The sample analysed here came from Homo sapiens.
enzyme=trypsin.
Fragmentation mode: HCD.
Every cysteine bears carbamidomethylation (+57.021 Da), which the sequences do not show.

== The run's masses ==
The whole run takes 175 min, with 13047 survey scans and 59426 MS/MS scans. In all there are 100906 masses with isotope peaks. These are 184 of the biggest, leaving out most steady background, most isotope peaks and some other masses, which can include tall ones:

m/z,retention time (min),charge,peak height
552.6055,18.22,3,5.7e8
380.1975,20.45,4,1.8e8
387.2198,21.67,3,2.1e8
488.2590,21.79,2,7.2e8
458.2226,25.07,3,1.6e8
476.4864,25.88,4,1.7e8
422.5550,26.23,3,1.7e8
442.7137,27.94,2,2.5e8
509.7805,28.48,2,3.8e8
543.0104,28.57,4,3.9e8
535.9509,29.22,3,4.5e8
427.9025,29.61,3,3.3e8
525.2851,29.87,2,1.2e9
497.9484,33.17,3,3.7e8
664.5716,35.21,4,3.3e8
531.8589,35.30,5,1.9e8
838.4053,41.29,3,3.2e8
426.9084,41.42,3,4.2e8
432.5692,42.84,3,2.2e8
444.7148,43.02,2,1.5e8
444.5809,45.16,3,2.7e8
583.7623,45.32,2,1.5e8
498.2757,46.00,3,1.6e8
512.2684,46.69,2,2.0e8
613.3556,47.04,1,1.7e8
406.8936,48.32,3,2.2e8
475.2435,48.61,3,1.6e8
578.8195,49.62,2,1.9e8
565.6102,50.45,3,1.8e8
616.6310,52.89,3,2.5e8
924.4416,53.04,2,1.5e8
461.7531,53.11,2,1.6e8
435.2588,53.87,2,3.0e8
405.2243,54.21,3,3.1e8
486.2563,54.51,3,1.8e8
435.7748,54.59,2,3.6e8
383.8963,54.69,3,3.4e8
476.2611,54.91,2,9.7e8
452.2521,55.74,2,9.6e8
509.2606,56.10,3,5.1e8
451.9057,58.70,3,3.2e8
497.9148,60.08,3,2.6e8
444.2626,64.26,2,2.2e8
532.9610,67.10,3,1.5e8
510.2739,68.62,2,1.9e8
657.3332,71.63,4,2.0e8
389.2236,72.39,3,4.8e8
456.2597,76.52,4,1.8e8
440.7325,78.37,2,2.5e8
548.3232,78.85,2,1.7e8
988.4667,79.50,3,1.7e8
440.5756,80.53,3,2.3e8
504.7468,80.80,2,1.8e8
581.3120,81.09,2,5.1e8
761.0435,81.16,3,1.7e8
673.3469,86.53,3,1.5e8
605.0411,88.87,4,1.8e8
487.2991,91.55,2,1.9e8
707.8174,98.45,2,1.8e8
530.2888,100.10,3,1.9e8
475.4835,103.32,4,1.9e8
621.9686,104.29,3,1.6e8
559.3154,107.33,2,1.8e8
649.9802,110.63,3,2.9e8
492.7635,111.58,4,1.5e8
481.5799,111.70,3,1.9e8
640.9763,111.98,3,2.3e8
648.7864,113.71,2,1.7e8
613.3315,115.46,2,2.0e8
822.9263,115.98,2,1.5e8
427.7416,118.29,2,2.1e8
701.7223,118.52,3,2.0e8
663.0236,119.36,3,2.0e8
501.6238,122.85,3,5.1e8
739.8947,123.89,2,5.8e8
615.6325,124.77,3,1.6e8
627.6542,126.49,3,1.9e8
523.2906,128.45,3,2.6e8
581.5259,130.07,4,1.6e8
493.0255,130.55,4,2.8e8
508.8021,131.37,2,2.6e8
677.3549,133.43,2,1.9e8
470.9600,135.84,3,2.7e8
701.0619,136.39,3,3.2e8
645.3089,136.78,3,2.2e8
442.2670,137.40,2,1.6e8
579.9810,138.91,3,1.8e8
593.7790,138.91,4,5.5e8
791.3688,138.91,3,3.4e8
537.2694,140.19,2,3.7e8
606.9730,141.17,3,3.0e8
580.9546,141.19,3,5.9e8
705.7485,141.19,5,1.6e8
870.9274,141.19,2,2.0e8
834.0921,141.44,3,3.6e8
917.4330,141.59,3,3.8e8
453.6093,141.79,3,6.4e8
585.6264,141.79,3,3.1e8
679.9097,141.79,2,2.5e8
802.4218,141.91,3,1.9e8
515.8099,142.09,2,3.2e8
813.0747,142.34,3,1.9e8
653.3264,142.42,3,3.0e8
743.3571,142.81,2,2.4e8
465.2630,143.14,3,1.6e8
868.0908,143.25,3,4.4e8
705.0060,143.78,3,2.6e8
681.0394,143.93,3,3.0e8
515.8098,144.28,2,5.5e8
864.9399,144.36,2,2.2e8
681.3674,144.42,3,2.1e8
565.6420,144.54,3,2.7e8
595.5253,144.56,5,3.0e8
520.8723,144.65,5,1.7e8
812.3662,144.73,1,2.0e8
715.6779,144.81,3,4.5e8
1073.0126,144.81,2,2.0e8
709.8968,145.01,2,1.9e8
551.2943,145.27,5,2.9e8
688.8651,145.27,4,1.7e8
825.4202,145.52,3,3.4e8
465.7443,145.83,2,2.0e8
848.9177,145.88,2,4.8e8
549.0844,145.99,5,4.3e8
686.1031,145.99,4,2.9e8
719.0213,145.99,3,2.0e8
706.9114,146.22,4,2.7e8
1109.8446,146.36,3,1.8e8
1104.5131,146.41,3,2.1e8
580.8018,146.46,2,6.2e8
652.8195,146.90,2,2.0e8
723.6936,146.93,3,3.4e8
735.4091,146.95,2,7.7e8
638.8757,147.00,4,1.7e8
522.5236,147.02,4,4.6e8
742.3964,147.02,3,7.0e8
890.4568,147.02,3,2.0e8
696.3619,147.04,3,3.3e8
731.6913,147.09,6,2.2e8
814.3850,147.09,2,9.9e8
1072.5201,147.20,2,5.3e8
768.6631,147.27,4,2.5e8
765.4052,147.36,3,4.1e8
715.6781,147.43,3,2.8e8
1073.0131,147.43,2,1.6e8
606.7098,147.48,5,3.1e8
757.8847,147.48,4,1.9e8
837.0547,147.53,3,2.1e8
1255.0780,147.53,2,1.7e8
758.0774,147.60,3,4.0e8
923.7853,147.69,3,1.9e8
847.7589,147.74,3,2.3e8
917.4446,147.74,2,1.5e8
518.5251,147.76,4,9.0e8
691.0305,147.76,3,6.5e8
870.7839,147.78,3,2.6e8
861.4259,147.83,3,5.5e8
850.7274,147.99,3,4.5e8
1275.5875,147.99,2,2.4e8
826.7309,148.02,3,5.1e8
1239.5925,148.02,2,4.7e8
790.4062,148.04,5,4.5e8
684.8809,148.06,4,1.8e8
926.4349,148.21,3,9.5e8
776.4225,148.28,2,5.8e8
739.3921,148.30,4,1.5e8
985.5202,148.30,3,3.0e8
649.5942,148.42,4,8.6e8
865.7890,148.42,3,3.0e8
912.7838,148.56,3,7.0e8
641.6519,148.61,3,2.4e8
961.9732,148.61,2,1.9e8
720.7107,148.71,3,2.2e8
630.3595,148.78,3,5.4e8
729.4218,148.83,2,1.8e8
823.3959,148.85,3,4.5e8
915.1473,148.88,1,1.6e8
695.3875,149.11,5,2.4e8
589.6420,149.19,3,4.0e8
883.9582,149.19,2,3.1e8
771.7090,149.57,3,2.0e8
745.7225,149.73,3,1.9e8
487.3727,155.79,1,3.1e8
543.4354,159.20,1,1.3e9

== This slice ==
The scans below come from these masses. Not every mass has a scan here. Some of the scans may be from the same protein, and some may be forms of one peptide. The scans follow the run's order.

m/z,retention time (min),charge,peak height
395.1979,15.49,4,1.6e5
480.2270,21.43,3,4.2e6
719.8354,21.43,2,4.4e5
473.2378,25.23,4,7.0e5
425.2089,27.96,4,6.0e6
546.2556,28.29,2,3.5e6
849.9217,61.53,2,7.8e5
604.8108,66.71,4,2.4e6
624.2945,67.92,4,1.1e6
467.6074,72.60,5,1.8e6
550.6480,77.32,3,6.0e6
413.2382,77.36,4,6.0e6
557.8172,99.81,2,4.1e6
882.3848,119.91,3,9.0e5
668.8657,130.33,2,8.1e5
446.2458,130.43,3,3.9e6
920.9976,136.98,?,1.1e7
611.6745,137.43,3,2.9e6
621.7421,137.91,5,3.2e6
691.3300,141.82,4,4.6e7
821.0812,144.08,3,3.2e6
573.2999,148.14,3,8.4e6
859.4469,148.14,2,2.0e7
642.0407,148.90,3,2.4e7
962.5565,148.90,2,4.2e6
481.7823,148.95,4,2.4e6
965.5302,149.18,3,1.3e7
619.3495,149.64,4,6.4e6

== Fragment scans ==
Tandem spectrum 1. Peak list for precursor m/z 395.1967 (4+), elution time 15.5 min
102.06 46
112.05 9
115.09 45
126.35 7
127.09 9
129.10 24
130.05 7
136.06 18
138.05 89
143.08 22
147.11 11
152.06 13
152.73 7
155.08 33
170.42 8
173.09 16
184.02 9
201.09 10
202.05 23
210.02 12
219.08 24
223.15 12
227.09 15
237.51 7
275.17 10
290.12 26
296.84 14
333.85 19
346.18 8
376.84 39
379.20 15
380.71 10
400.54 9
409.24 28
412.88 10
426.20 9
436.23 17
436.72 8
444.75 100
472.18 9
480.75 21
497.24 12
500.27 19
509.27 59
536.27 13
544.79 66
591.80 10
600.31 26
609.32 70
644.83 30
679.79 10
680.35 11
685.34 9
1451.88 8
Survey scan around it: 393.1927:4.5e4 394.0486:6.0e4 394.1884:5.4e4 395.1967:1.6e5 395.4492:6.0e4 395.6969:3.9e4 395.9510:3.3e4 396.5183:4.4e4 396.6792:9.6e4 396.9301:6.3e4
Marked peaks:
147.11,y1
223.15,y4(2+)
409.24,y7(2+)
444.75,y8(2+)
296.84,y8(3+)
509.27,y9(2+)
544.79,y10(2+)
609.32,y11(2+)
644.83,y12(2+)
680.35,y13(2+)
219.08,b2
290.12,b3
129.10,y1-H2O
500.27,y9-H2O(2+)
600.31,y11-H2O(2+)
155.08,b2-CH4SO
426.20,b5-CH4SO
472.18,b5-H2O
497.24,b6-CH4SO
379.20,parent-CH4SO(4+)
115.09,int(AA-CO)
143.08,int(AA)
173.09,int(AE-CO)
201.09,int(AE)
102.06,imm(E)
Sequences that fit:
  AM[+15.9949]AAEAEASREARAK: confident, 99%
Protein: Stomatin (STOM, P27105)

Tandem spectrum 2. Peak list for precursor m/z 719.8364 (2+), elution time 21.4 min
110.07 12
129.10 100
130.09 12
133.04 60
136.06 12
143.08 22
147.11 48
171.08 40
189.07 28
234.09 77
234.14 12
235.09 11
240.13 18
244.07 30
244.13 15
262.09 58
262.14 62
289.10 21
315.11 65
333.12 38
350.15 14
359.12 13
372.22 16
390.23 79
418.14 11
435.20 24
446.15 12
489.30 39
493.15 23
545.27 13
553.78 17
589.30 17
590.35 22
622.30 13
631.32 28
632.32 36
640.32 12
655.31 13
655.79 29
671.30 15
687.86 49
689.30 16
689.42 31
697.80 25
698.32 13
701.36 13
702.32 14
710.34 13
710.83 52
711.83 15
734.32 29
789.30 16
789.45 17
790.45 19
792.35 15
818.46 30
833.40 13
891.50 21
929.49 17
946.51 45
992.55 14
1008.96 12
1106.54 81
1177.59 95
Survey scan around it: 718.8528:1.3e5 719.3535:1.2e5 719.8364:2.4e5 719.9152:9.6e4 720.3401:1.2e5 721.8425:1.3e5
Marked peaks:
147.11,y1
262.14,y2
390.23,y3
489.30,y4
689.42,y6
818.46,y7
946.51,y8
1106.54,y9
553.78,y9(2+)
1177.59,y10
589.30,y10(2+)
262.09,b2
333.12,b3
493.15,b4
129.10,y1-H2O
130.09,y1-NH3
244.13,y2-H2O
372.22,y3-H2O
929.49,y8-NH3
545.27,y9-NH3(2+)
244.07,b2-H2O
315.11,b3-H2O
133.04,a1
234.09,a2
710.83,parent-H2O(2+)
289.10,int(CQ)
418.14,int(CQE)
Sequences that fit:
  CTACQESIVKDK: confident, 99%
Protein: TNF receptor-associated factor 3 (TRAF3, Q13114)

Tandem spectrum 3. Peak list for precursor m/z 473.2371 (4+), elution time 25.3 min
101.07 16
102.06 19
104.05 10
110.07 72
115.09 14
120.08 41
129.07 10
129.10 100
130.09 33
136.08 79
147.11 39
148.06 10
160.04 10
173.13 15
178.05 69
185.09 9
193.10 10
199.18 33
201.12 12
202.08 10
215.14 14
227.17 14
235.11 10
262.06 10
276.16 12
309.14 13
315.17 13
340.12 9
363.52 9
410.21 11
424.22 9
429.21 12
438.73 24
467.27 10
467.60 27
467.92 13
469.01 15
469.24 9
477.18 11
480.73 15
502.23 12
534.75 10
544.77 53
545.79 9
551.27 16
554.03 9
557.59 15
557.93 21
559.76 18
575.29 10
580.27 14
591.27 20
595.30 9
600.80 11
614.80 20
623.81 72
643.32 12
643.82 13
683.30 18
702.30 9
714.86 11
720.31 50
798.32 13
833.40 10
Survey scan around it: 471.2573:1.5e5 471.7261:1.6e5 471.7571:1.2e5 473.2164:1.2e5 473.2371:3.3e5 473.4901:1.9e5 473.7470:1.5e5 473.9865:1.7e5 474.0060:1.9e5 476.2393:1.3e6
Marked peaks:
147.11,y1
276.16,y2
438.73,y8(2+)
544.77,y10(2+)
363.52,y10(3+)
595.30,y11(2+)
623.81,y12(2+)
202.08,b2
315.17,b3
129.10,y1-H2O
130.09,y1-NH3
614.80,y12-H2O(2+)
714.86,y14-H2O(2+)
102.06,imm(E)
Sequences that fit:
  NSLETVGTPDSGRGRSEK: fairly confident, 90%
Protein: Synaptotagmin-7 (SYT7, O43581)

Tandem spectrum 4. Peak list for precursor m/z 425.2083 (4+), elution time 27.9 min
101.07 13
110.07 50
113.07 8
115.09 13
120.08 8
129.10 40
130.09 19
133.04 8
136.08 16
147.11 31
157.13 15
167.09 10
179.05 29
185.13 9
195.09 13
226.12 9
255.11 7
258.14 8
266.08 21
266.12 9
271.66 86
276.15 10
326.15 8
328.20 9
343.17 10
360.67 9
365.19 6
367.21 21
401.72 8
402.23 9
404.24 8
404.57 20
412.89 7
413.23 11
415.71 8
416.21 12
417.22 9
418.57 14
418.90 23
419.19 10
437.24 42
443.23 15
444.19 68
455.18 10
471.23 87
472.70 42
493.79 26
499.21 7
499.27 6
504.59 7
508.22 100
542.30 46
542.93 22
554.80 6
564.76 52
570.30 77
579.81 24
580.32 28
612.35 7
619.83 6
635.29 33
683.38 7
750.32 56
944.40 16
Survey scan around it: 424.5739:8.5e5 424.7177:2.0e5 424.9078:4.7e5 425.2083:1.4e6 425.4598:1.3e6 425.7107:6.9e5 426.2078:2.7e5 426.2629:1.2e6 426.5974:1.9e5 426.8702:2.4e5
Marked peaks: no ion series assigned
Sequences that fit: unknown

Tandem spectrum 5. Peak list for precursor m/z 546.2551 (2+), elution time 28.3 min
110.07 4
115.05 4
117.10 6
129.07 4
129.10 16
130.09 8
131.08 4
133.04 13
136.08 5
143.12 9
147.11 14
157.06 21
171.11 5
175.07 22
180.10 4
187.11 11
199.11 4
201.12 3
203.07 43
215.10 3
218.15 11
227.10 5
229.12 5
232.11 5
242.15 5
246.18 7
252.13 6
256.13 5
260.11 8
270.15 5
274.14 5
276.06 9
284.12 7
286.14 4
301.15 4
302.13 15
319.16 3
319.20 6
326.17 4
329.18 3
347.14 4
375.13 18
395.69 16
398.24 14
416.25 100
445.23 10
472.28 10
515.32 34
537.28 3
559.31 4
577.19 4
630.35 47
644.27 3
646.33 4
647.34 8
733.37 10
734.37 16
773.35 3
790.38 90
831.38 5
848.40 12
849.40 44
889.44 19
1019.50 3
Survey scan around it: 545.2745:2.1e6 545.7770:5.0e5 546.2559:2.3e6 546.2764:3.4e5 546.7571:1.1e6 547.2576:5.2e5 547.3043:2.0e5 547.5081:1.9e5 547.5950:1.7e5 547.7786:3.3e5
Marked peaks:
147.11,y1
218.15,y2
319.20,y3
416.25,y4
515.32,y5
630.35,y6
790.38,y7
395.69,y7(2+)
889.44,y8
445.23,y8(2+)
203.07,b2
302.13,b3
577.19,b5
129.10,y1-H2O
130.09,y1-NH3
201.12,y2-NH3
398.24,y4-H2O
773.35,y7-NH3
284.12,b3-H2O
175.07,a2
274.14,a3
171.11,int(PT-CO)
187.11,int(DV-CO)
199.11,int(PT)
215.10,int(DV)
232.11,int(VC-CO)
252.13,int(PTA-H2O)
260.11,int(VC)
270.15,int(PTA)
276.06,int(CD)
375.13,int(DVC)
133.04,imm(C(cam))
Sequences that fit:
  SDVCDVPTAK: confident, 99%
Protein: Bifunctional purine biosynthesis protein ATIC (ATIC, P31939)

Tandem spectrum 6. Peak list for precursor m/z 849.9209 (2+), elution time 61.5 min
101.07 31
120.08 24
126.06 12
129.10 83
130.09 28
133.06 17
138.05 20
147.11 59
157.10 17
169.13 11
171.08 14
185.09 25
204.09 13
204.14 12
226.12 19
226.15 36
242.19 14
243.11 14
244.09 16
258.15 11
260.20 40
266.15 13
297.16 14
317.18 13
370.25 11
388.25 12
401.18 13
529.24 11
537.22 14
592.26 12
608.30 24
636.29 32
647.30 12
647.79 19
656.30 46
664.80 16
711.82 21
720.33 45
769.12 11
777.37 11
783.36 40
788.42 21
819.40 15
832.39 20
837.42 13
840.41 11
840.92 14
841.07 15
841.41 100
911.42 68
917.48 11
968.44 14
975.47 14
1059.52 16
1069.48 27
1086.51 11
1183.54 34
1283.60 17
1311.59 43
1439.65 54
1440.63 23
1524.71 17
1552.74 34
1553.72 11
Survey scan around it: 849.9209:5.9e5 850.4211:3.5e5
Marked peaks:
147.11,y1
260.20,y2
388.25,y3
788.42,y7
537.22,b4
636.29,b5
783.36,b6
911.42,b7
968.44,b8
1069.48,b9
1183.54,b10
592.26,b10(2+)
1311.59,b11
656.30,b11(2+)
1439.65,b12
720.33,b12(2+)
1552.74,b13
129.10,y1-H2O
130.09,y1-NH3
242.19,y2-H2O
370.25,y3-H2O
1524.71,y13-H2O
647.30,b11-H2O(2+)
647.79,b11-NH3(2+)
711.82,b12-NH3(2+)
608.30,a5
1283.60,a11
840.92,parent-H2O(2+)
841.41,parent-NH3(2+)
243.11,int(NQ)
401.18,int(QGTN)
101.07,imm(Q)
120.08,imm(F)
Sequences that fit:
  RYGCVFQGTNQQIK: confident, 99%
Protein: TNF receptor-associated factor 3 (TRAF3, Q13114)

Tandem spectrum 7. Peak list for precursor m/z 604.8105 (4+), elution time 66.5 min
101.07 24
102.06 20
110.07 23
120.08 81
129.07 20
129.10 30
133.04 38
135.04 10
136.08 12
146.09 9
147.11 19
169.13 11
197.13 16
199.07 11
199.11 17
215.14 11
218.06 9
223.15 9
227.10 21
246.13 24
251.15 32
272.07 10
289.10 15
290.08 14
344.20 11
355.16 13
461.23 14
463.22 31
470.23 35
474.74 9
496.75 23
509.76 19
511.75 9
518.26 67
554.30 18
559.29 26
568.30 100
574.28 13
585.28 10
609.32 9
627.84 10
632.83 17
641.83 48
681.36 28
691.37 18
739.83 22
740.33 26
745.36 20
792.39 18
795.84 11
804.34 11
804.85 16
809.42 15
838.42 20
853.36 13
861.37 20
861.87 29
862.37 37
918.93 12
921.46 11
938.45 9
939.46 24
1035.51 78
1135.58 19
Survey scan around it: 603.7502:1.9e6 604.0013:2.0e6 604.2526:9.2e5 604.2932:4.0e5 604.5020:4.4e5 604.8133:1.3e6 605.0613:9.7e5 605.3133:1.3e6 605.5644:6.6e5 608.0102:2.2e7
Marked peaks:
147.11,y1
681.36,y6
809.42,y7
938.45,y8
1035.51,y9
518.26,y9(2+)
251.15,b2
838.42,b8
939.46,b9
470.23,b9(2+)
1135.58,b11
568.30,b11(2+)
641.83,b12(2+)
691.37,b13(2+)
129.10,y1-H2O
792.39,y7-NH3
921.46,b9-H2O
461.23,b9-H2O(2+)
509.76,b10-H2O(2+)
559.29,b11-H2O(2+)
632.83,b12-H2O(2+)
223.15,a2
129.07,int(AG)
169.13,int(PV-CO)
197.13,int(PV)
199.11,int(TP)
227.10,int(PE)
344.20,int(PVF)
355.16,int(PEQ)
101.07,imm(Q)
102.06,imm(E)
110.07,imm(H)
120.08,imm(F)
136.08,imm(Y)
Sequences that fit:
  LHTDRSAGTPVFVPEQGGYKEK: fairly confident, 90%
Protein: TNF receptor-associated factor 3 (TRAF3, Q13114)

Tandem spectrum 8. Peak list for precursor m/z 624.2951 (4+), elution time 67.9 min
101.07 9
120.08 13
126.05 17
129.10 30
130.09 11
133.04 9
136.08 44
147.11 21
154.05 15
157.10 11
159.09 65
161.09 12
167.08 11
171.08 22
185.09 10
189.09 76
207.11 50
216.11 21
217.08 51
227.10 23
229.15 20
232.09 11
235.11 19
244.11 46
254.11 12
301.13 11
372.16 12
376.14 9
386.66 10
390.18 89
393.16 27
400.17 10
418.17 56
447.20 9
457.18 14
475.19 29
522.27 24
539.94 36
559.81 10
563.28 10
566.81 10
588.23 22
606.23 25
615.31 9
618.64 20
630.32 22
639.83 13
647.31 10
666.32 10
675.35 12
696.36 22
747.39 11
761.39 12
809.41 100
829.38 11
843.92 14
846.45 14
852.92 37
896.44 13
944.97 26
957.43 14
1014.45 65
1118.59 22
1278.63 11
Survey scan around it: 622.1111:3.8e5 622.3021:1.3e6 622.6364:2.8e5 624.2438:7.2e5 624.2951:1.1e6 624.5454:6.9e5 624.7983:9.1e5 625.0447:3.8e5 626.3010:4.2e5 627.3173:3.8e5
Marked peaks:
147.11,y1
522.27,y4
1118.59,y9
559.81,y9(2+)
1278.63,y10
639.83,y10(2+)
696.36,y11(2+)
809.41,y13(2+)
539.94,y13(3+)
852.92,y14(2+)
896.44,y15(2+)
944.97,y16(2+)
630.32,y16(3+)
217.08,b2
129.10,y1-H2O
130.09,y1-NH3
843.92,y14-H2O(2+)
588.23,b6-H2O
189.09,a2
120.08,imm(F)
133.04,imm(C(cam))
Sequences that fit:
  SETSSNPSSPEICPNKEKPFMK: fairly confident, 90%
Protein: Rap1 GTPase-activating protein 2 (RAP1GAP2, Q684P5)

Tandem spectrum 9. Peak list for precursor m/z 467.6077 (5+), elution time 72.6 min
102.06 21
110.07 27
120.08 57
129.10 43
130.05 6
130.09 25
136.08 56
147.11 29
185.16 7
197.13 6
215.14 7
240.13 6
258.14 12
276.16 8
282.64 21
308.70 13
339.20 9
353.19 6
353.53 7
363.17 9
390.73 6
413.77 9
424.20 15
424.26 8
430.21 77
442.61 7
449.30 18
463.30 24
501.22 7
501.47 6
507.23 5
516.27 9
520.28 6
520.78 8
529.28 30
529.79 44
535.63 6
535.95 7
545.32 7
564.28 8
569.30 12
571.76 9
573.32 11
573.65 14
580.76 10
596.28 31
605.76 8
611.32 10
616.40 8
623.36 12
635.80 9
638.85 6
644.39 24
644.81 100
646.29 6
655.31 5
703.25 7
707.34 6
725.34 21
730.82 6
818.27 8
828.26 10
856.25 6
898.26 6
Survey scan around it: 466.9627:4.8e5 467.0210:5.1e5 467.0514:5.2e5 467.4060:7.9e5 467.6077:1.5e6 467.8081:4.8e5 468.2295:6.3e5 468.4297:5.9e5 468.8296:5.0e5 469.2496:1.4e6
Marked peaks:
147.11,y1
276.16,y2
564.28,y4
282.64,y4(2+)
516.27,y8(2+)
596.28,y9(2+)
644.81,y10(2+)
430.21,y10(3+)
129.10,y1-H2O
130.09,y1-NH3
258.14,y2-H2O
635.80,y10-H2O(2+)
725.34,int(PCVRPD)
102.06,imm(E)
110.07,imm(H)
120.08,imm(F)
Sequences that fit:
  NDCHFEELPCVRPDCKEK via the M+1 peak: fairly confident, 90%
Protein: TNF receptor-associated factor 3 (TRAF3, Q13114)

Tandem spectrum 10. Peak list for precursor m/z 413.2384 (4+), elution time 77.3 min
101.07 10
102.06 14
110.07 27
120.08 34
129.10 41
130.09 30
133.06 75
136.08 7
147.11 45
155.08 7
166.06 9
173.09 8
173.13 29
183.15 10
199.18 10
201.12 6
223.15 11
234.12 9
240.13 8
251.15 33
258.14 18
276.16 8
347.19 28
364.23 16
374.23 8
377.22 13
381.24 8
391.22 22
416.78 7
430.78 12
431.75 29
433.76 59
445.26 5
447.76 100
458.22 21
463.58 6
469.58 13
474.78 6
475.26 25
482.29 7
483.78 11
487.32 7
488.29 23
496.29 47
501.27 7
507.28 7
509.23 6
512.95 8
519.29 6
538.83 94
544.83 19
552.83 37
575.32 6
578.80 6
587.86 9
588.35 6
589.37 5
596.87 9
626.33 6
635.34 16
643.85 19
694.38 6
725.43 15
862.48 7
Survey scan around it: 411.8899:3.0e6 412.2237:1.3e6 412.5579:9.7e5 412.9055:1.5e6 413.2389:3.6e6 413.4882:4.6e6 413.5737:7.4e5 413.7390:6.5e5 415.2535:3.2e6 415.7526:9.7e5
Marked peaks:
147.11,y1
276.16,y2
347.19,y3
643.85,y11(2+)
512.95,y13(3+)
364.23,b3
381.24,b6(2+)
430.78,b7(2+)
487.32,b8(2+)
544.83,b9(2+)
588.35,b10(2+)
129.10,y1-H2O
130.09,y1-NH3
258.14,y2-H2O
458.22,y4-NH3
578.80,y10-NH3(2+)
635.34,y11-NH3(2+)
199.18,a2
101.07,imm(Q)
102.06,imm(E)
110.07,imm(H)
Sequences that fit:
  ILHLQRVIDSQAEK: confident, 98%
Protein: TNF receptor-associated factor 3 (TRAF3, Q13114)

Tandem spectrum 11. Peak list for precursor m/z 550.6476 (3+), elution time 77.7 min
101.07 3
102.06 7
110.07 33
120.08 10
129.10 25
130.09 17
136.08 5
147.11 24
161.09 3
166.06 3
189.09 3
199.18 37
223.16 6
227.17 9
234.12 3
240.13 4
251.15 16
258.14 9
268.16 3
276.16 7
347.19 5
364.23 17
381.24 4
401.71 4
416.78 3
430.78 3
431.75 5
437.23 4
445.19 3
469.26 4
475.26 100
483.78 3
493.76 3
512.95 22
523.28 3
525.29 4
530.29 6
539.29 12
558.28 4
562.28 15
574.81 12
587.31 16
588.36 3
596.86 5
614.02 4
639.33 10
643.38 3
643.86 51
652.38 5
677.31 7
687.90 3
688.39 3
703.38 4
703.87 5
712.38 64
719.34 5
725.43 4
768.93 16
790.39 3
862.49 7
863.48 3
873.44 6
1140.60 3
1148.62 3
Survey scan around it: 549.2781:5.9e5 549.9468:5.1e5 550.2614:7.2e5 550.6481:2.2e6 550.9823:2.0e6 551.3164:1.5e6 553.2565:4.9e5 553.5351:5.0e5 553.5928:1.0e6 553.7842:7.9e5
Same neutral mass as scan 10, in a different charge state and at about the same time. Shared peaks include scan 10's b6(2+), b7(2+), b10(2+), y1, y2, y3, y11(2+) and y13(3+).
Marked peaks:
147.11,y1
276.16,y2
347.19,y3
562.28,y5
677.31,y6
790.39,y7
523.28,y9(2+)
587.31,y10(2+)
643.86,y11(2+)
712.38,y12(2+)
475.26,y12(3+)
768.93,y13(2+)
512.95,y13(3+)
227.17,b2
364.23,b3
381.24,b6(2+)
430.78,b7(2+)
588.36,b10(2+)
652.38,b11(2+)
687.90,b12(2+)
129.10,y1-H2O
130.09,y1-NH3
258.14,y2-H2O
703.38,y12-H2O(2+)
703.87,y12-NH3(2+)
643.38,b11-H2O(2+)
199.18,a2
223.16,int(LH-CO)
251.15,int(LH)
101.07,imm(Q)
102.06,imm(E)
110.07,imm(H)
Sequences that fit:
  ILHLQRVIDSQAEK: confident, 99%
Protein: TNF receptor-associated factor 3 (TRAF3, Q13114)

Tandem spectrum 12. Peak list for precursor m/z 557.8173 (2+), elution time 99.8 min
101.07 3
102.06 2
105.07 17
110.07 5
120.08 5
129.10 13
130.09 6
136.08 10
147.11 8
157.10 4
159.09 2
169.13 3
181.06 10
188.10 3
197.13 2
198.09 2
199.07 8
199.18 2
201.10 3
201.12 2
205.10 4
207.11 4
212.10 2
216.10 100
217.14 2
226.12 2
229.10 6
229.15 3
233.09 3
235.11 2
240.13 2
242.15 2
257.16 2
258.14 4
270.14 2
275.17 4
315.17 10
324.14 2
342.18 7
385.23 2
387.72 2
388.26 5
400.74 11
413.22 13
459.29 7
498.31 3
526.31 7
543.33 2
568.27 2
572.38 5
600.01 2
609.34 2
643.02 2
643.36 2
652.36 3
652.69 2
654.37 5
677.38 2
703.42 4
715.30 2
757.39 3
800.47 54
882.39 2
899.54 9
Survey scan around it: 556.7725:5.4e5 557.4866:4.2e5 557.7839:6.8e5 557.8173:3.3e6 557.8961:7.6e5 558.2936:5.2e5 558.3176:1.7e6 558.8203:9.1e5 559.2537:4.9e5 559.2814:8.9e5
Marked peaks:
147.11,y1
275.17,y2
388.26,y3
459.29,y4
572.38,y5
703.42,y6
800.47,y7
400.74,y7(2+)
899.54,y8
216.10,b2
315.17,b3
129.10,y1-H2O
130.09,y1-NH3
257.16,y2-H2O
258.14,y2-NH3
198.09,b2-H2O
199.07,b2-NH3
188.10,a2
169.13,int(VP-CO)
197.13,int(VP)
201.10,int(PM-CO)
229.10,int(PM)
242.15,int(LQ)
342.18,int(PMI)
413.22,int(PMIA)
526.31,int(PMIAL)
654.37,int(PMIALQ)
101.07,imm(Q)
Sequences that fit:
  SQVPMIALQK: confident, 99%
Protein: TNF receptor-associated factor 3 (TRAF3, Q13114)

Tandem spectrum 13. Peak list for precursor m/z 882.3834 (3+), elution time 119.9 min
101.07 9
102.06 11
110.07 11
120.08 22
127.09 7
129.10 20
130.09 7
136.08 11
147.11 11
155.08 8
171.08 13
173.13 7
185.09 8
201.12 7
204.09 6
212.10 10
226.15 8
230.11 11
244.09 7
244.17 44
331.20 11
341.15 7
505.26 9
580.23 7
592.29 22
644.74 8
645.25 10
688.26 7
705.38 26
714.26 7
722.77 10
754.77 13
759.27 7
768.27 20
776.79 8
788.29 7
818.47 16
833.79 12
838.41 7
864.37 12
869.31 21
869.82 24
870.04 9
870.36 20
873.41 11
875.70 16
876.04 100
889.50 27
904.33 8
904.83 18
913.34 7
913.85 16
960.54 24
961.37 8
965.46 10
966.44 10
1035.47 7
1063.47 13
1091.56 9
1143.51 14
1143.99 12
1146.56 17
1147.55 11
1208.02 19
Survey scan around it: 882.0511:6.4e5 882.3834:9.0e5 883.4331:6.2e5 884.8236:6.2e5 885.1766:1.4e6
Marked peaks:
147.11,y1
244.17,y2
331.20,y3
505.26,y5
592.29,y6
705.38,y7
818.47,y8
889.50,y9
960.54,y10
1091.56,y11
230.11,b2
776.79,b12(2+)
913.34,b15(2+)
129.10,y1-H2O
130.09,y1-NH3
226.15,y2-H2O
212.10,b2-H2O
341.15,b3-H2O
580.23,b9-NH3(2+)
644.74,b10-NH3(2+)
688.26,b11-NH3(2+)
768.27,b12-NH3(2+)
833.79,b13-NH3(2+)
869.31,b14-NH3(2+)
904.33,b15-H2O(2+)
904.83,b15-NH3(2+)
961.37,b16-NH3(2+)
101.07,a1
875.70,parent-H2O(3+)
876.04,parent-NH3(3+)
173.13,int(LS-CO)
185.09,int(SP)
201.12,int(LS)
102.06,imm(E)
110.07,imm(H)
120.08,imm(F)
645.25,b10-NH3(2+) 13C
Sequences that fit:
  QTECGHRFCESCMAALLSSSSPK via the M+2 peak: confident, 99%
Protein: TNF receptor-associated factor 3 (TRAF3, Q13114)

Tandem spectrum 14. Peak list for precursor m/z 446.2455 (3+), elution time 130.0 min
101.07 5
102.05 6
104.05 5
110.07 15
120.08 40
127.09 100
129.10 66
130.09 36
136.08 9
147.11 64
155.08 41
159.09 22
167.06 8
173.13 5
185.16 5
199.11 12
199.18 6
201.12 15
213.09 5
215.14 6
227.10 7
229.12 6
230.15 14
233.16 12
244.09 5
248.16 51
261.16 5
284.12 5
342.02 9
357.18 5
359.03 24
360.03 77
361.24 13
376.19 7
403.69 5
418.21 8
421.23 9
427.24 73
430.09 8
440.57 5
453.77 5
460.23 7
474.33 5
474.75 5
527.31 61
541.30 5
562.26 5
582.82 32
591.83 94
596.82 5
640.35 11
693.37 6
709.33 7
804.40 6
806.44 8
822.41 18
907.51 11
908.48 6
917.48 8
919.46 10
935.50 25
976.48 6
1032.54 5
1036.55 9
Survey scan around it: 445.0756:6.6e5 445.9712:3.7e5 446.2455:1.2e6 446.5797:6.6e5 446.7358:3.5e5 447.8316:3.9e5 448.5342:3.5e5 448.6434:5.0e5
Marked peaks:
147.11,y1
248.16,y2
361.24,y3
474.33,y4
527.31,y8(2+)
591.83,y9(2+)
640.35,y10(2+)
427.24,y10(3+)
155.08,b2
284.12,b3
976.48,b8
129.10,y1-H2O
130.09,y1-NH3
230.15,y2-H2O
582.82,y9-H2O(2+)
127.09,a2
440.57,parent-NH3(3+)
199.11,int(PE-CO)
215.14,int(LT)
227.10,int(PE)
233.16,int(FL-CO)
261.16,int(FL)
102.05,imm(E)
120.08,imm(F)
Sequences that fit:
  GPEFREFLLTK: confident, 99%
Protein: Rap1 GTPase-activating protein 2 (RAP1GAP2, Q684P5)

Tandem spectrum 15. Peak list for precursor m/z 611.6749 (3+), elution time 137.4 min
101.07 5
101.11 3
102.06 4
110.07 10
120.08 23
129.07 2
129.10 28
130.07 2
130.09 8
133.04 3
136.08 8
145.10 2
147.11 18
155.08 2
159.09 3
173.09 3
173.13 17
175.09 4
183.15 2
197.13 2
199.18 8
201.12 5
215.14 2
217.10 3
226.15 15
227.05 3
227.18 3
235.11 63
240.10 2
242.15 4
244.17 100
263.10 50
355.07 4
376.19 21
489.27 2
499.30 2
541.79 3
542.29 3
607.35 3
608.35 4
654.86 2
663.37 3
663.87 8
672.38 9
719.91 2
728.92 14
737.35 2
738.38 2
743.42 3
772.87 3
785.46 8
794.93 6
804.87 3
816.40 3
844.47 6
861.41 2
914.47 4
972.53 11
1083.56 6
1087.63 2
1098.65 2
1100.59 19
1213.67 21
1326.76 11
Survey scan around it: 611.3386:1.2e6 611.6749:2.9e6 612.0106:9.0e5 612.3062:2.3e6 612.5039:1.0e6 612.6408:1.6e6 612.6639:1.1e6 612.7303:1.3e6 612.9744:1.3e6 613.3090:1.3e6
Marked peaks:
147.11,y1
244.17,y2
1087.63,y9
608.35,y10(2+)
672.38,y11(2+)
728.92,y12(2+)
785.46,y13(2+)
263.10,b2
376.19,b3
489.27,b4
794.93,b13(2+)
129.10,y1-H2O
130.09,y1-NH3
226.15,y2-H2O
663.37,y11-H2O(2+)
719.91,y12-H2O(2+)
235.11,a2
199.18,int(LL-CO)
227.18,int(LL)
242.15,int(LQ)
499.30,int(RVKD)
101.07,imm(Q)
101.11,imm(K)
120.08,imm(F)
663.87,y11-H2O(2+) 13C
Sequences that fit:
  DFLLQQTMLRVKDPK via the M+1 peak: confident, 99%
Protein: Lactoylglutathione lyase (GLO1, Q04760)

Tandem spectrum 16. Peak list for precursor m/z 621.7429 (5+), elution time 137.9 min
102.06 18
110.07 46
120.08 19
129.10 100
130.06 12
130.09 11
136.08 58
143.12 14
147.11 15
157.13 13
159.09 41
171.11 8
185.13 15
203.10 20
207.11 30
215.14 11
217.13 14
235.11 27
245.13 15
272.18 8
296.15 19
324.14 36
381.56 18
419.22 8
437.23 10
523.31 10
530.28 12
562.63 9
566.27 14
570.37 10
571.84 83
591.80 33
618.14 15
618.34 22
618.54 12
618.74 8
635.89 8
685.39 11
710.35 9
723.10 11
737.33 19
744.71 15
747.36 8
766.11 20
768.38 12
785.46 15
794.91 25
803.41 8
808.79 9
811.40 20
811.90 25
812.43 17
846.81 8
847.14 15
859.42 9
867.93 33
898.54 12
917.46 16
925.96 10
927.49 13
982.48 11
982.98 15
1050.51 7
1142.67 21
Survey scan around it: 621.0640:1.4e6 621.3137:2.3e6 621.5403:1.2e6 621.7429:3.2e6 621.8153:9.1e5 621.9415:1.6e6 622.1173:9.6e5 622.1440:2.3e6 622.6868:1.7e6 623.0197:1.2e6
Marked peaks:
147.11,y1
570.37,y5
785.46,y7
898.54,y8
523.31,y9(2+)
1142.67,y10
571.84,y10(2+)
381.56,y10(3+)
635.89,y11(2+)
723.10,y19(3+)
766.11,y20(3+)
808.79,y22(3+)
846.81,y23(3+)
324.14,b2
437.23,b3
566.27,b4
737.33,b6
1050.51,b9
803.41,b14(2+)
867.93,b15(2+)
917.46,b16(2+)
129.10,y1-H2O
130.09,y1-NH3
419.22,b3-H2O
859.42,b15-NH3(2+)
296.15,a2
618.14,parent-NH3(5+)
143.12,int(GL-CO)
171.11,int(GL)
215.14,int(IT)
217.13,int(PF-CO)
245.13,int(PF)
102.06,imm(E)
110.07,imm(H)
120.08,imm(F)
159.09,imm(W)
618.34,parent-NH3(5+) 13C
618.54,parent-NH3(5+) 13C2
618.74,parent-NH3(5+) 13C3
847.14,y23(3+) 13C
Sequences that fit:
  HWLENGAEIQRTGLEVKPFITNPRAVK via the M+1 peak: confident, 99%
Protein: Aspartoacylase (ASPA, P45381)

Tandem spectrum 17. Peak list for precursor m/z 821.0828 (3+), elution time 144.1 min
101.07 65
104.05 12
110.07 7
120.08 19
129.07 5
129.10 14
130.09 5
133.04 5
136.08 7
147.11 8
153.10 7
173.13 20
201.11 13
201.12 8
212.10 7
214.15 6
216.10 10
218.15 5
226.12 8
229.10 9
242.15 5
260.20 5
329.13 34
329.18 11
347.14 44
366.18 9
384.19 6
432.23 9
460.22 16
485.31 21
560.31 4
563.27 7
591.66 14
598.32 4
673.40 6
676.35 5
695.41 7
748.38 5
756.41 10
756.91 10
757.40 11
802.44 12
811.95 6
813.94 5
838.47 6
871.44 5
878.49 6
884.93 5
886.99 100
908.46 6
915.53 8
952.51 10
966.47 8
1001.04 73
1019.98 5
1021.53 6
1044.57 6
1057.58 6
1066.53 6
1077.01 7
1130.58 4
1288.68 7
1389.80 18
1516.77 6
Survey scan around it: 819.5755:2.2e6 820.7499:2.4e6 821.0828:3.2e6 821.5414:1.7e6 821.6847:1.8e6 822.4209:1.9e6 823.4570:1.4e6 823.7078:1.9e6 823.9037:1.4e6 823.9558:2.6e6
Marked peaks:
147.11,y1
560.31,y4
673.40,y5
802.44,y6
915.53,y7
1044.57,y8
201.12,b2
329.18,b3
908.46,b8
1021.53,b9
129.10,y1-H2O
130.09,y1-NH3
173.13,a2
101.07,imm(Q)
110.07,imm(H)
120.08,imm(F)
133.04,imm(C(cam))
Sequences that fit:
  SIQSLHNQICSFEIEIERQK via the M+2 peak: confident, 98%
Protein: TNF receptor-associated factor 3 (TRAF3, Q13114)

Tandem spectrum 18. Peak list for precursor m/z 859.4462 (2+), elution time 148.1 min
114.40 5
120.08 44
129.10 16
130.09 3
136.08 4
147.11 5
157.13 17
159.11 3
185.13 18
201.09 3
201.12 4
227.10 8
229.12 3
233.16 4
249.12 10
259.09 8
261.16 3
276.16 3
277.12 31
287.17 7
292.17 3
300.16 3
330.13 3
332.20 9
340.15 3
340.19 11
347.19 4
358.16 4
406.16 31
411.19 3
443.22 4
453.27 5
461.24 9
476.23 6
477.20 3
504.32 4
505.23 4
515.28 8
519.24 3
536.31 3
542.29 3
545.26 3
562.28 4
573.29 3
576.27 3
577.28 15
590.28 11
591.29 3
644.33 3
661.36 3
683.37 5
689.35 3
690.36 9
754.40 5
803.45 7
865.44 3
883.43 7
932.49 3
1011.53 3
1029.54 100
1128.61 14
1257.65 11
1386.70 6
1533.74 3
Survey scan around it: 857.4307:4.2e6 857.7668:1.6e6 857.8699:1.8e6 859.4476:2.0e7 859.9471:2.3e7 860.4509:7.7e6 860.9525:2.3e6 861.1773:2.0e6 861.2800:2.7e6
Marked peaks:
147.11,y1
276.16,y2
347.19,y3
476.23,y4
577.28,y5
690.36,y6
803.45,y7
932.49,y8
1029.54,y9
515.28,y9(2+)
1128.61,y10
1257.65,y11
1386.70,y12
185.13,b2
332.20,b3
461.24,b4
590.28,b5
689.35,b6
129.10,y1-H2O
130.09,y1-NH3
1011.53,y9-H2O
157.13,a2
562.28,a5
661.36,a6
201.09,int(EA)
201.12,int(EV-CO)
227.10,int(PE)
229.12,int(EV)
233.16,int(LF-CO)
249.12,int(FE-CO)
259.09,int(EE)
261.16,int(LF)
277.12,int(FE)
330.13,int(EAE)
340.15,int(EEV-H2O)
340.19,int(PEL)
358.16,int(EEV)
406.16,int(FEE)
453.27,int(PELL)
505.23,int(FEEV)
519.24,int(LFEE)
120.08,imm(F)
Sequences that fit:
  ALFEEVPELLTEAEK: confident, 99%
Protein: Bifunctional purine biosynthesis protein ATIC (ATIC, P31939)

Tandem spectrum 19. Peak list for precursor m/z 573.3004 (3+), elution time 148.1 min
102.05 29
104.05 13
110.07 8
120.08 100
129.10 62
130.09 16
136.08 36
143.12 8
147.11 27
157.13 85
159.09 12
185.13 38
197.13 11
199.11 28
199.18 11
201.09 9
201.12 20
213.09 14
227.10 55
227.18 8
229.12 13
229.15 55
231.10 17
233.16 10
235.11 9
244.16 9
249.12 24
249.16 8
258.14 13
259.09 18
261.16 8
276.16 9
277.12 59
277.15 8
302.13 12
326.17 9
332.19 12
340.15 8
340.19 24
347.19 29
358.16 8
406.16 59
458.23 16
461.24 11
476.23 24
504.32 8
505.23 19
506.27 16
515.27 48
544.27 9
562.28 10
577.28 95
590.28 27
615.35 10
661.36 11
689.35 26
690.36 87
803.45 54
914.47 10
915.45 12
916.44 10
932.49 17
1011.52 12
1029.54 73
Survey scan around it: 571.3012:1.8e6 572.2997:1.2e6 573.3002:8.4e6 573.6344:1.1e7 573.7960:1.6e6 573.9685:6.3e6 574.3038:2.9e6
Same neutral mass as scan 18, at another charge and at about the same time. Recurring here: scan 18's y3, y4, y5, y6, y7, y8, y9 and y9(2+).
Marked peaks:
147.11,y1
276.16,y2
347.19,y3
476.23,y4
577.28,y5
690.36,y6
803.45,y7
932.49,y8
1029.54,y9
515.27,y9(2+)
185.13,b2
332.19,b3
461.24,b4
590.28,b5
689.35,b6
915.45,b8
129.10,y1-H2O
130.09,y1-NH3
258.14,y2-H2O
914.47,y8-H2O
1011.52,y9-H2O
506.27,y9-H2O(2+)
157.13,a2
562.28,a5
661.36,a6
197.13,int(VP)
199.11,int(PE-CO)
199.18,int(LL-CO)
201.09,int(EA)
201.12,int(EV-CO)
213.09,int(TE-H2O)
227.10,int(PE)
227.18,int(LL)
229.12,int(EV)
231.10,int(TE)
233.16,int(LF-CO)
249.12,int(FE-CO)
259.09,int(EE)
261.16,int(LF)
277.12,int(FE)
302.13,int(TEA)
326.17,int(EVP)
340.15,int(EEV-H2O)
340.19,int(PEL)
358.16,int(EEV)
406.16,int(FEE)
505.23,int(FEEV)
102.05,imm(E)
120.08,imm(F)
Sequences that fit:
  ALFEEVPELLTEAEK: confident, 99%
Protein: Bifunctional purine biosynthesis protein ATIC (ATIC, P31939)

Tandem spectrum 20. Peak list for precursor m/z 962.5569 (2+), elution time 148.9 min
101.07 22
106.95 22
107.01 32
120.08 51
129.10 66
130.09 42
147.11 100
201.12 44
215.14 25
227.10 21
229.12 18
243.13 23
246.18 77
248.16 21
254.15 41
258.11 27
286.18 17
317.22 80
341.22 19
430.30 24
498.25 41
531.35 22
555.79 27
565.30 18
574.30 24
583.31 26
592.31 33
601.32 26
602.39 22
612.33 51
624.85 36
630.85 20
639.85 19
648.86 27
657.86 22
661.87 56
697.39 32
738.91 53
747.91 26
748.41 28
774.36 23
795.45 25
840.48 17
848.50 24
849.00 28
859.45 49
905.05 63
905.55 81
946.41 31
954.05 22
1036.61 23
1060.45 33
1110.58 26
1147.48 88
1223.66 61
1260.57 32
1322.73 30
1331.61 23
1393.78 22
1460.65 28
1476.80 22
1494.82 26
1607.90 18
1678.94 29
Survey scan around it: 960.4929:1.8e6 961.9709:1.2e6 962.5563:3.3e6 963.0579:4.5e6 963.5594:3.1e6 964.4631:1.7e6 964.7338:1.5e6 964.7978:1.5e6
Marked peaks:
147.11,y1
246.18,y2
317.22,y3
430.30,y4
531.35,y5
602.39,y6
848.50,y16(2+)
905.05,y17(2+)
229.12,b2
1110.58,b10
555.79,b10(2+)
1223.66,b11
612.33,b11(2+)
1322.73,b12
661.87,b12(2+)
1393.78,b13
697.39,b13(2+)
1494.82,b14
747.91,b14(2+)
1607.90,b15
1678.94,b16
129.10,y1-H2O
130.09,y1-NH3
1476.80,b14-H2O
738.91,b14-H2O(2+)
795.45,b15-H2O(2+)
201.12,a2
954.05,parent-NH3(2+)
215.14,int(TI)
227.10,int(PE)
286.18,int(ATI)
498.25,int(PESAL)
748.41,b14(2+) 13C
849.00,y16(2+) 13C
905.55,y17(2+) 13C
Sequences that fit:
  DLPESALRDLIVATIAVK: confident, 99%
Protein: Bifunctional purine biosynthesis protein ATIC (ATIC, P31939)

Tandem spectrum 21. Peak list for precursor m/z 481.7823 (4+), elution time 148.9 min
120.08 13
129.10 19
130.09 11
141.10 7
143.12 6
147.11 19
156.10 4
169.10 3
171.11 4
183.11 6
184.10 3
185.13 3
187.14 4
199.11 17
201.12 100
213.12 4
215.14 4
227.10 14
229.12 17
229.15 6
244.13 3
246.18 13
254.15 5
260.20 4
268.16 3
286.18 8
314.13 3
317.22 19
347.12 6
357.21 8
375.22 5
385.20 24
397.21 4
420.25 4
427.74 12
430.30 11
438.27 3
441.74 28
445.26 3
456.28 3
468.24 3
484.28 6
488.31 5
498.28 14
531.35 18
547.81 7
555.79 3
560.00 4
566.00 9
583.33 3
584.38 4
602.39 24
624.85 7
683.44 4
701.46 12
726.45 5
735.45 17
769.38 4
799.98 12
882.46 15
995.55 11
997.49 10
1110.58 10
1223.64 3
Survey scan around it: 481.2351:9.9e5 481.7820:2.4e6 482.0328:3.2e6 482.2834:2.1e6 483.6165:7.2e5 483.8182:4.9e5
The same neutral mass as scan 20, in a different charge state and at about the same time. The peaks in common include scan 20's b10, b10(2+), y1, y2, y3, y4, y5 and y6.
Marked peaks:
147.11,y1
246.18,y2
317.22,y3
430.30,y4
531.35,y5
602.39,y6
701.46,y7
735.45,y14(2+)
799.98,y15(2+)
566.00,y16(3+)
229.12,b2
882.46,b8
441.74,b8(2+)
997.49,b9
1110.58,b10
555.79,b10(2+)
129.10,y1-H2O
130.09,y1-NH3
229.15,y2-NH3
584.38,y6-H2O
683.44,y7-H2O
726.45,y14-H2O(2+)
201.12,a2
143.12,int(VA-CO)
171.11,int(VA)
185.13,int(AL)
187.14,int(TI-CO)
199.11,int(PE-CO)
215.14,int(TI)
227.10,int(PE)
268.16,int(ATI-H2O)
286.18,int(ATI)
314.13,int(PES)
357.21,int(ATIA)
Sequences that fit:
  DLPESALRDLIVATIAVK: confident, 98%
Protein: Bifunctional purine biosynthesis protein ATIC (ATIC, P31939)

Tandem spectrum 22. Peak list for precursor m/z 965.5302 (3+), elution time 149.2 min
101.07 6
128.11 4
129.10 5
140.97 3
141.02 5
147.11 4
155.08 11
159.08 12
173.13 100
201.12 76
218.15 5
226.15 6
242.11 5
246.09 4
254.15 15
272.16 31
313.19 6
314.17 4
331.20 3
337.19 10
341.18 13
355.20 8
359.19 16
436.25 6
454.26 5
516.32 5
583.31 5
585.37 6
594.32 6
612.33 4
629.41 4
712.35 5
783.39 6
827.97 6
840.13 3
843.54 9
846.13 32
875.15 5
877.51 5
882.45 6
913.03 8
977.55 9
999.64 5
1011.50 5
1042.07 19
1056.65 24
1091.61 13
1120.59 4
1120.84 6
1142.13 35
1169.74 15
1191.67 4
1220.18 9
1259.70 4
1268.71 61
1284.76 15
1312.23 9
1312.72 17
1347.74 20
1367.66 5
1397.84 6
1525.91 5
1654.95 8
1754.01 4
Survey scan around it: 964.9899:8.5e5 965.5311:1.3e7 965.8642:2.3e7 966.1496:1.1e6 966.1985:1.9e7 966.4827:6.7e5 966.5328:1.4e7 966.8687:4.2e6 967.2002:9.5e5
Marked peaks:
147.11,y1
218.15,y2
516.32,y5
629.41,y6
843.54,y8
1056.65,y11
1169.74,y12
585.37,y12(2+)
1284.76,y13
1397.84,y14
1525.91,y15
1654.95,y16
827.97,y16(2+)
1754.01,y17
877.51,y17(2+)
913.03,y18(2+)
977.55,y19(2+)
1042.07,y20(2+)
1091.61,y21(2+)
1142.13,y22(2+)
1191.67,y23(2+)
1220.18,y24(2+)
1268.71,y25(2+)
1312.23,y26(2+)
875.15,y26(3+)
1347.74,y27(2+)
201.12,b2
272.16,b3
359.19,b4
612.33,b7
129.10,y1-H2O
1259.70,y25-H2O(2+)
254.15,b3-H2O
341.18,b4-H2O
594.32,b7-H2O
173.13,a2
331.20,a4
155.08,int(PG)
159.08,int(AS)
242.11,int(SPG)
355.20,int(VASP)
454.26,int(PGVTV)
583.31,int(PGVTVE)
101.07,imm(Q)
Sequences that fit:
  TVASPGVTVEEAVEQIDIGGVTLLRAAAK: confident, 99%
Protein: Bifunctional purine biosynthesis protein ATIC (ATIC, P31939)

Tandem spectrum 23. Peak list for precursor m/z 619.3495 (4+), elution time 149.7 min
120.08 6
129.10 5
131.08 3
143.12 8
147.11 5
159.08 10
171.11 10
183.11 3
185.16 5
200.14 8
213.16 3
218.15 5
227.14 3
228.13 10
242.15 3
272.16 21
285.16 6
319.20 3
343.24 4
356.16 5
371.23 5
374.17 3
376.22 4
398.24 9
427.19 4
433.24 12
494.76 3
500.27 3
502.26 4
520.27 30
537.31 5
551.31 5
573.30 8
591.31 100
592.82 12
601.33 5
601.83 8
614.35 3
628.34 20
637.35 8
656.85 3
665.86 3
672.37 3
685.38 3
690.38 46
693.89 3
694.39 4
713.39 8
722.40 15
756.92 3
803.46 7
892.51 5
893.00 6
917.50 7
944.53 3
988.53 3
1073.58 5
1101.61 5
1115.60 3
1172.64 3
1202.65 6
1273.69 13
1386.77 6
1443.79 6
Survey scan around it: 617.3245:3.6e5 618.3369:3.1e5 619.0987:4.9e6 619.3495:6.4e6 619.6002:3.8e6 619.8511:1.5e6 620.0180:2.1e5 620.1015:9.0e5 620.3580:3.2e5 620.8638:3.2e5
Marked peaks:
147.11,y1
218.15,y2
319.20,y3
376.22,y4
433.24,y5
520.27,y6
591.31,y7
690.38,y8
803.46,y9
917.50,y10
159.08,b2
272.16,b3
371.23,b4
500.27,b5
988.53,b9
494.76,b9(2+)
1101.61,b10
551.31,b10(2+)
1202.65,b11
601.83,b11(2+)
1273.69,b12
637.35,b12(2+)
1386.77,b13
693.89,b13(2+)
1443.79,b14
722.40,b14(2+)
892.51,b17(2+)
129.10,y1-H2O
200.14,y2-H2O
502.26,y6-H2O
573.30,y7-H2O
672.37,y8-H2O
592.82,b11-H2O(2+)
628.34,b12-H2O(2+)
685.38,b13-NH3(2+)
713.39,b14-H2O(2+)
131.08,a2
343.24,a4
143.12,int(GL-CO)
171.11,int(GL)
185.16,int(LV-CO)
213.16,int(LV)
228.13,int(NL)
242.15,int(ALG)
285.16,int(GLN)
398.24,int(LGLN)
120.08,imm(F)
694.39,b13(2+) 13C
893.00,b17(2+) 13C
Sequences that fit:
  TGLVEFARNLTALGLNLVASGGTAK via the M+1 peak: confident, 99%
Protein: Bifunctional purine biosynthesis protein ATIC (ATIC, P31939)

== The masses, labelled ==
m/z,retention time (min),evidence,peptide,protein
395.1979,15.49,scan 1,AM[+15.9949]AAEAEASREARAK,STOM
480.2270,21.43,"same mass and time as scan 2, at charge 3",CTACQESIVKDK,TRAF3
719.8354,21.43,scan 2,CTACQESIVKDK,TRAF3
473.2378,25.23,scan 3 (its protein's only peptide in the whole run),NSLETVGTPDSGRGRSEK,SYT7 (rests on one peptide)
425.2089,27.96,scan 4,unknown,-
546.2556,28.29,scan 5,SDVCDVPTAK,ATIC
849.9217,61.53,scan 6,RYGCVFQGTNQQIK,TRAF3
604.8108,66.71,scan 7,LHTDRSAGTPVFVPEQGGYKEK,TRAF3
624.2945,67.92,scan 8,SETSSNPSSPEICPNKEKPFMK,RAP1GAP2
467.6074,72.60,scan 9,NDCHFEELPCVRPDCKEK via the M+1 peak,TRAF3
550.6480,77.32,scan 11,ILHLQRVIDSQAEK,TRAF3
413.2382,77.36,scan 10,ILHLQRVIDSQAEK,TRAF3
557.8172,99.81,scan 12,SQVPMIALQK,TRAF3
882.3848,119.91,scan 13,QTECGHRFCESCMAALLSSSSPK via the M+2 peak,TRAF3
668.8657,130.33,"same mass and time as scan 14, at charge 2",GPEFREFLLTK,RAP1GAP2
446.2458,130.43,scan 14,GPEFREFLLTK,RAP1GAP2
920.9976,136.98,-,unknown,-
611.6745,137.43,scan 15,DFLLQQTMLRVKDPK via the M+1 peak,GLO1
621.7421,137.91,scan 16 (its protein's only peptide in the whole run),HWLENGAEIQRTGLEVKPFITNPRAVK via the M+1 peak,ASPA (rests on one peptide)
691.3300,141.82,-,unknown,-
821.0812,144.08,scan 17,SIQSLHNQICSFEIEIERQK via the M+2 peak,TRAF3
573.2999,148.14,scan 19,ALFEEVPELLTEAEK,ATIC
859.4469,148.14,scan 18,ALFEEVPELLTEAEK,ATIC
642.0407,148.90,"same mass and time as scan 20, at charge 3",DLPESALRDLIVATIAVK,ATIC
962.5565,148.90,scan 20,DLPESALRDLIVATIAVK,ATIC
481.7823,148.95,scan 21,DLPESALRDLIVATIAVK,ATIC
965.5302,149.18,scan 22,TVASPGVTVEEAVEQIDIGGVTLLRAAAK,ATIC
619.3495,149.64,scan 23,TGLVEFARNLTALGLNLVASGGTAK via the M+1 peak,ATIC

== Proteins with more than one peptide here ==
- Scans 2, 6, 7, 9, 10, 11, 12, 13 and 17: 8 peptides of TNF receptor-associated factor 3 (TRAF3, Q13114). These scans cover residues 21-42, 65-99, 139-156, 182-191, 236-249, 287-306 and 316-329 of its 568 residues.
- Scans 5, 18, 19, 20, 21, 22 and 23: 5 peptides of Bifunctional purine biosynthesis protein ATIC (ATIC, P31939). These scans cover residues 15-39, 109-137, 322-331, 409-426 and 510-524 of its 592 residues.
- Scans 8 and 14: 2 peptides of Rap1 GTPase-activating protein 2 (RAP1GAP2, Q684P5). These scans cover residues 425-435 and 605-626 of its 730 residues.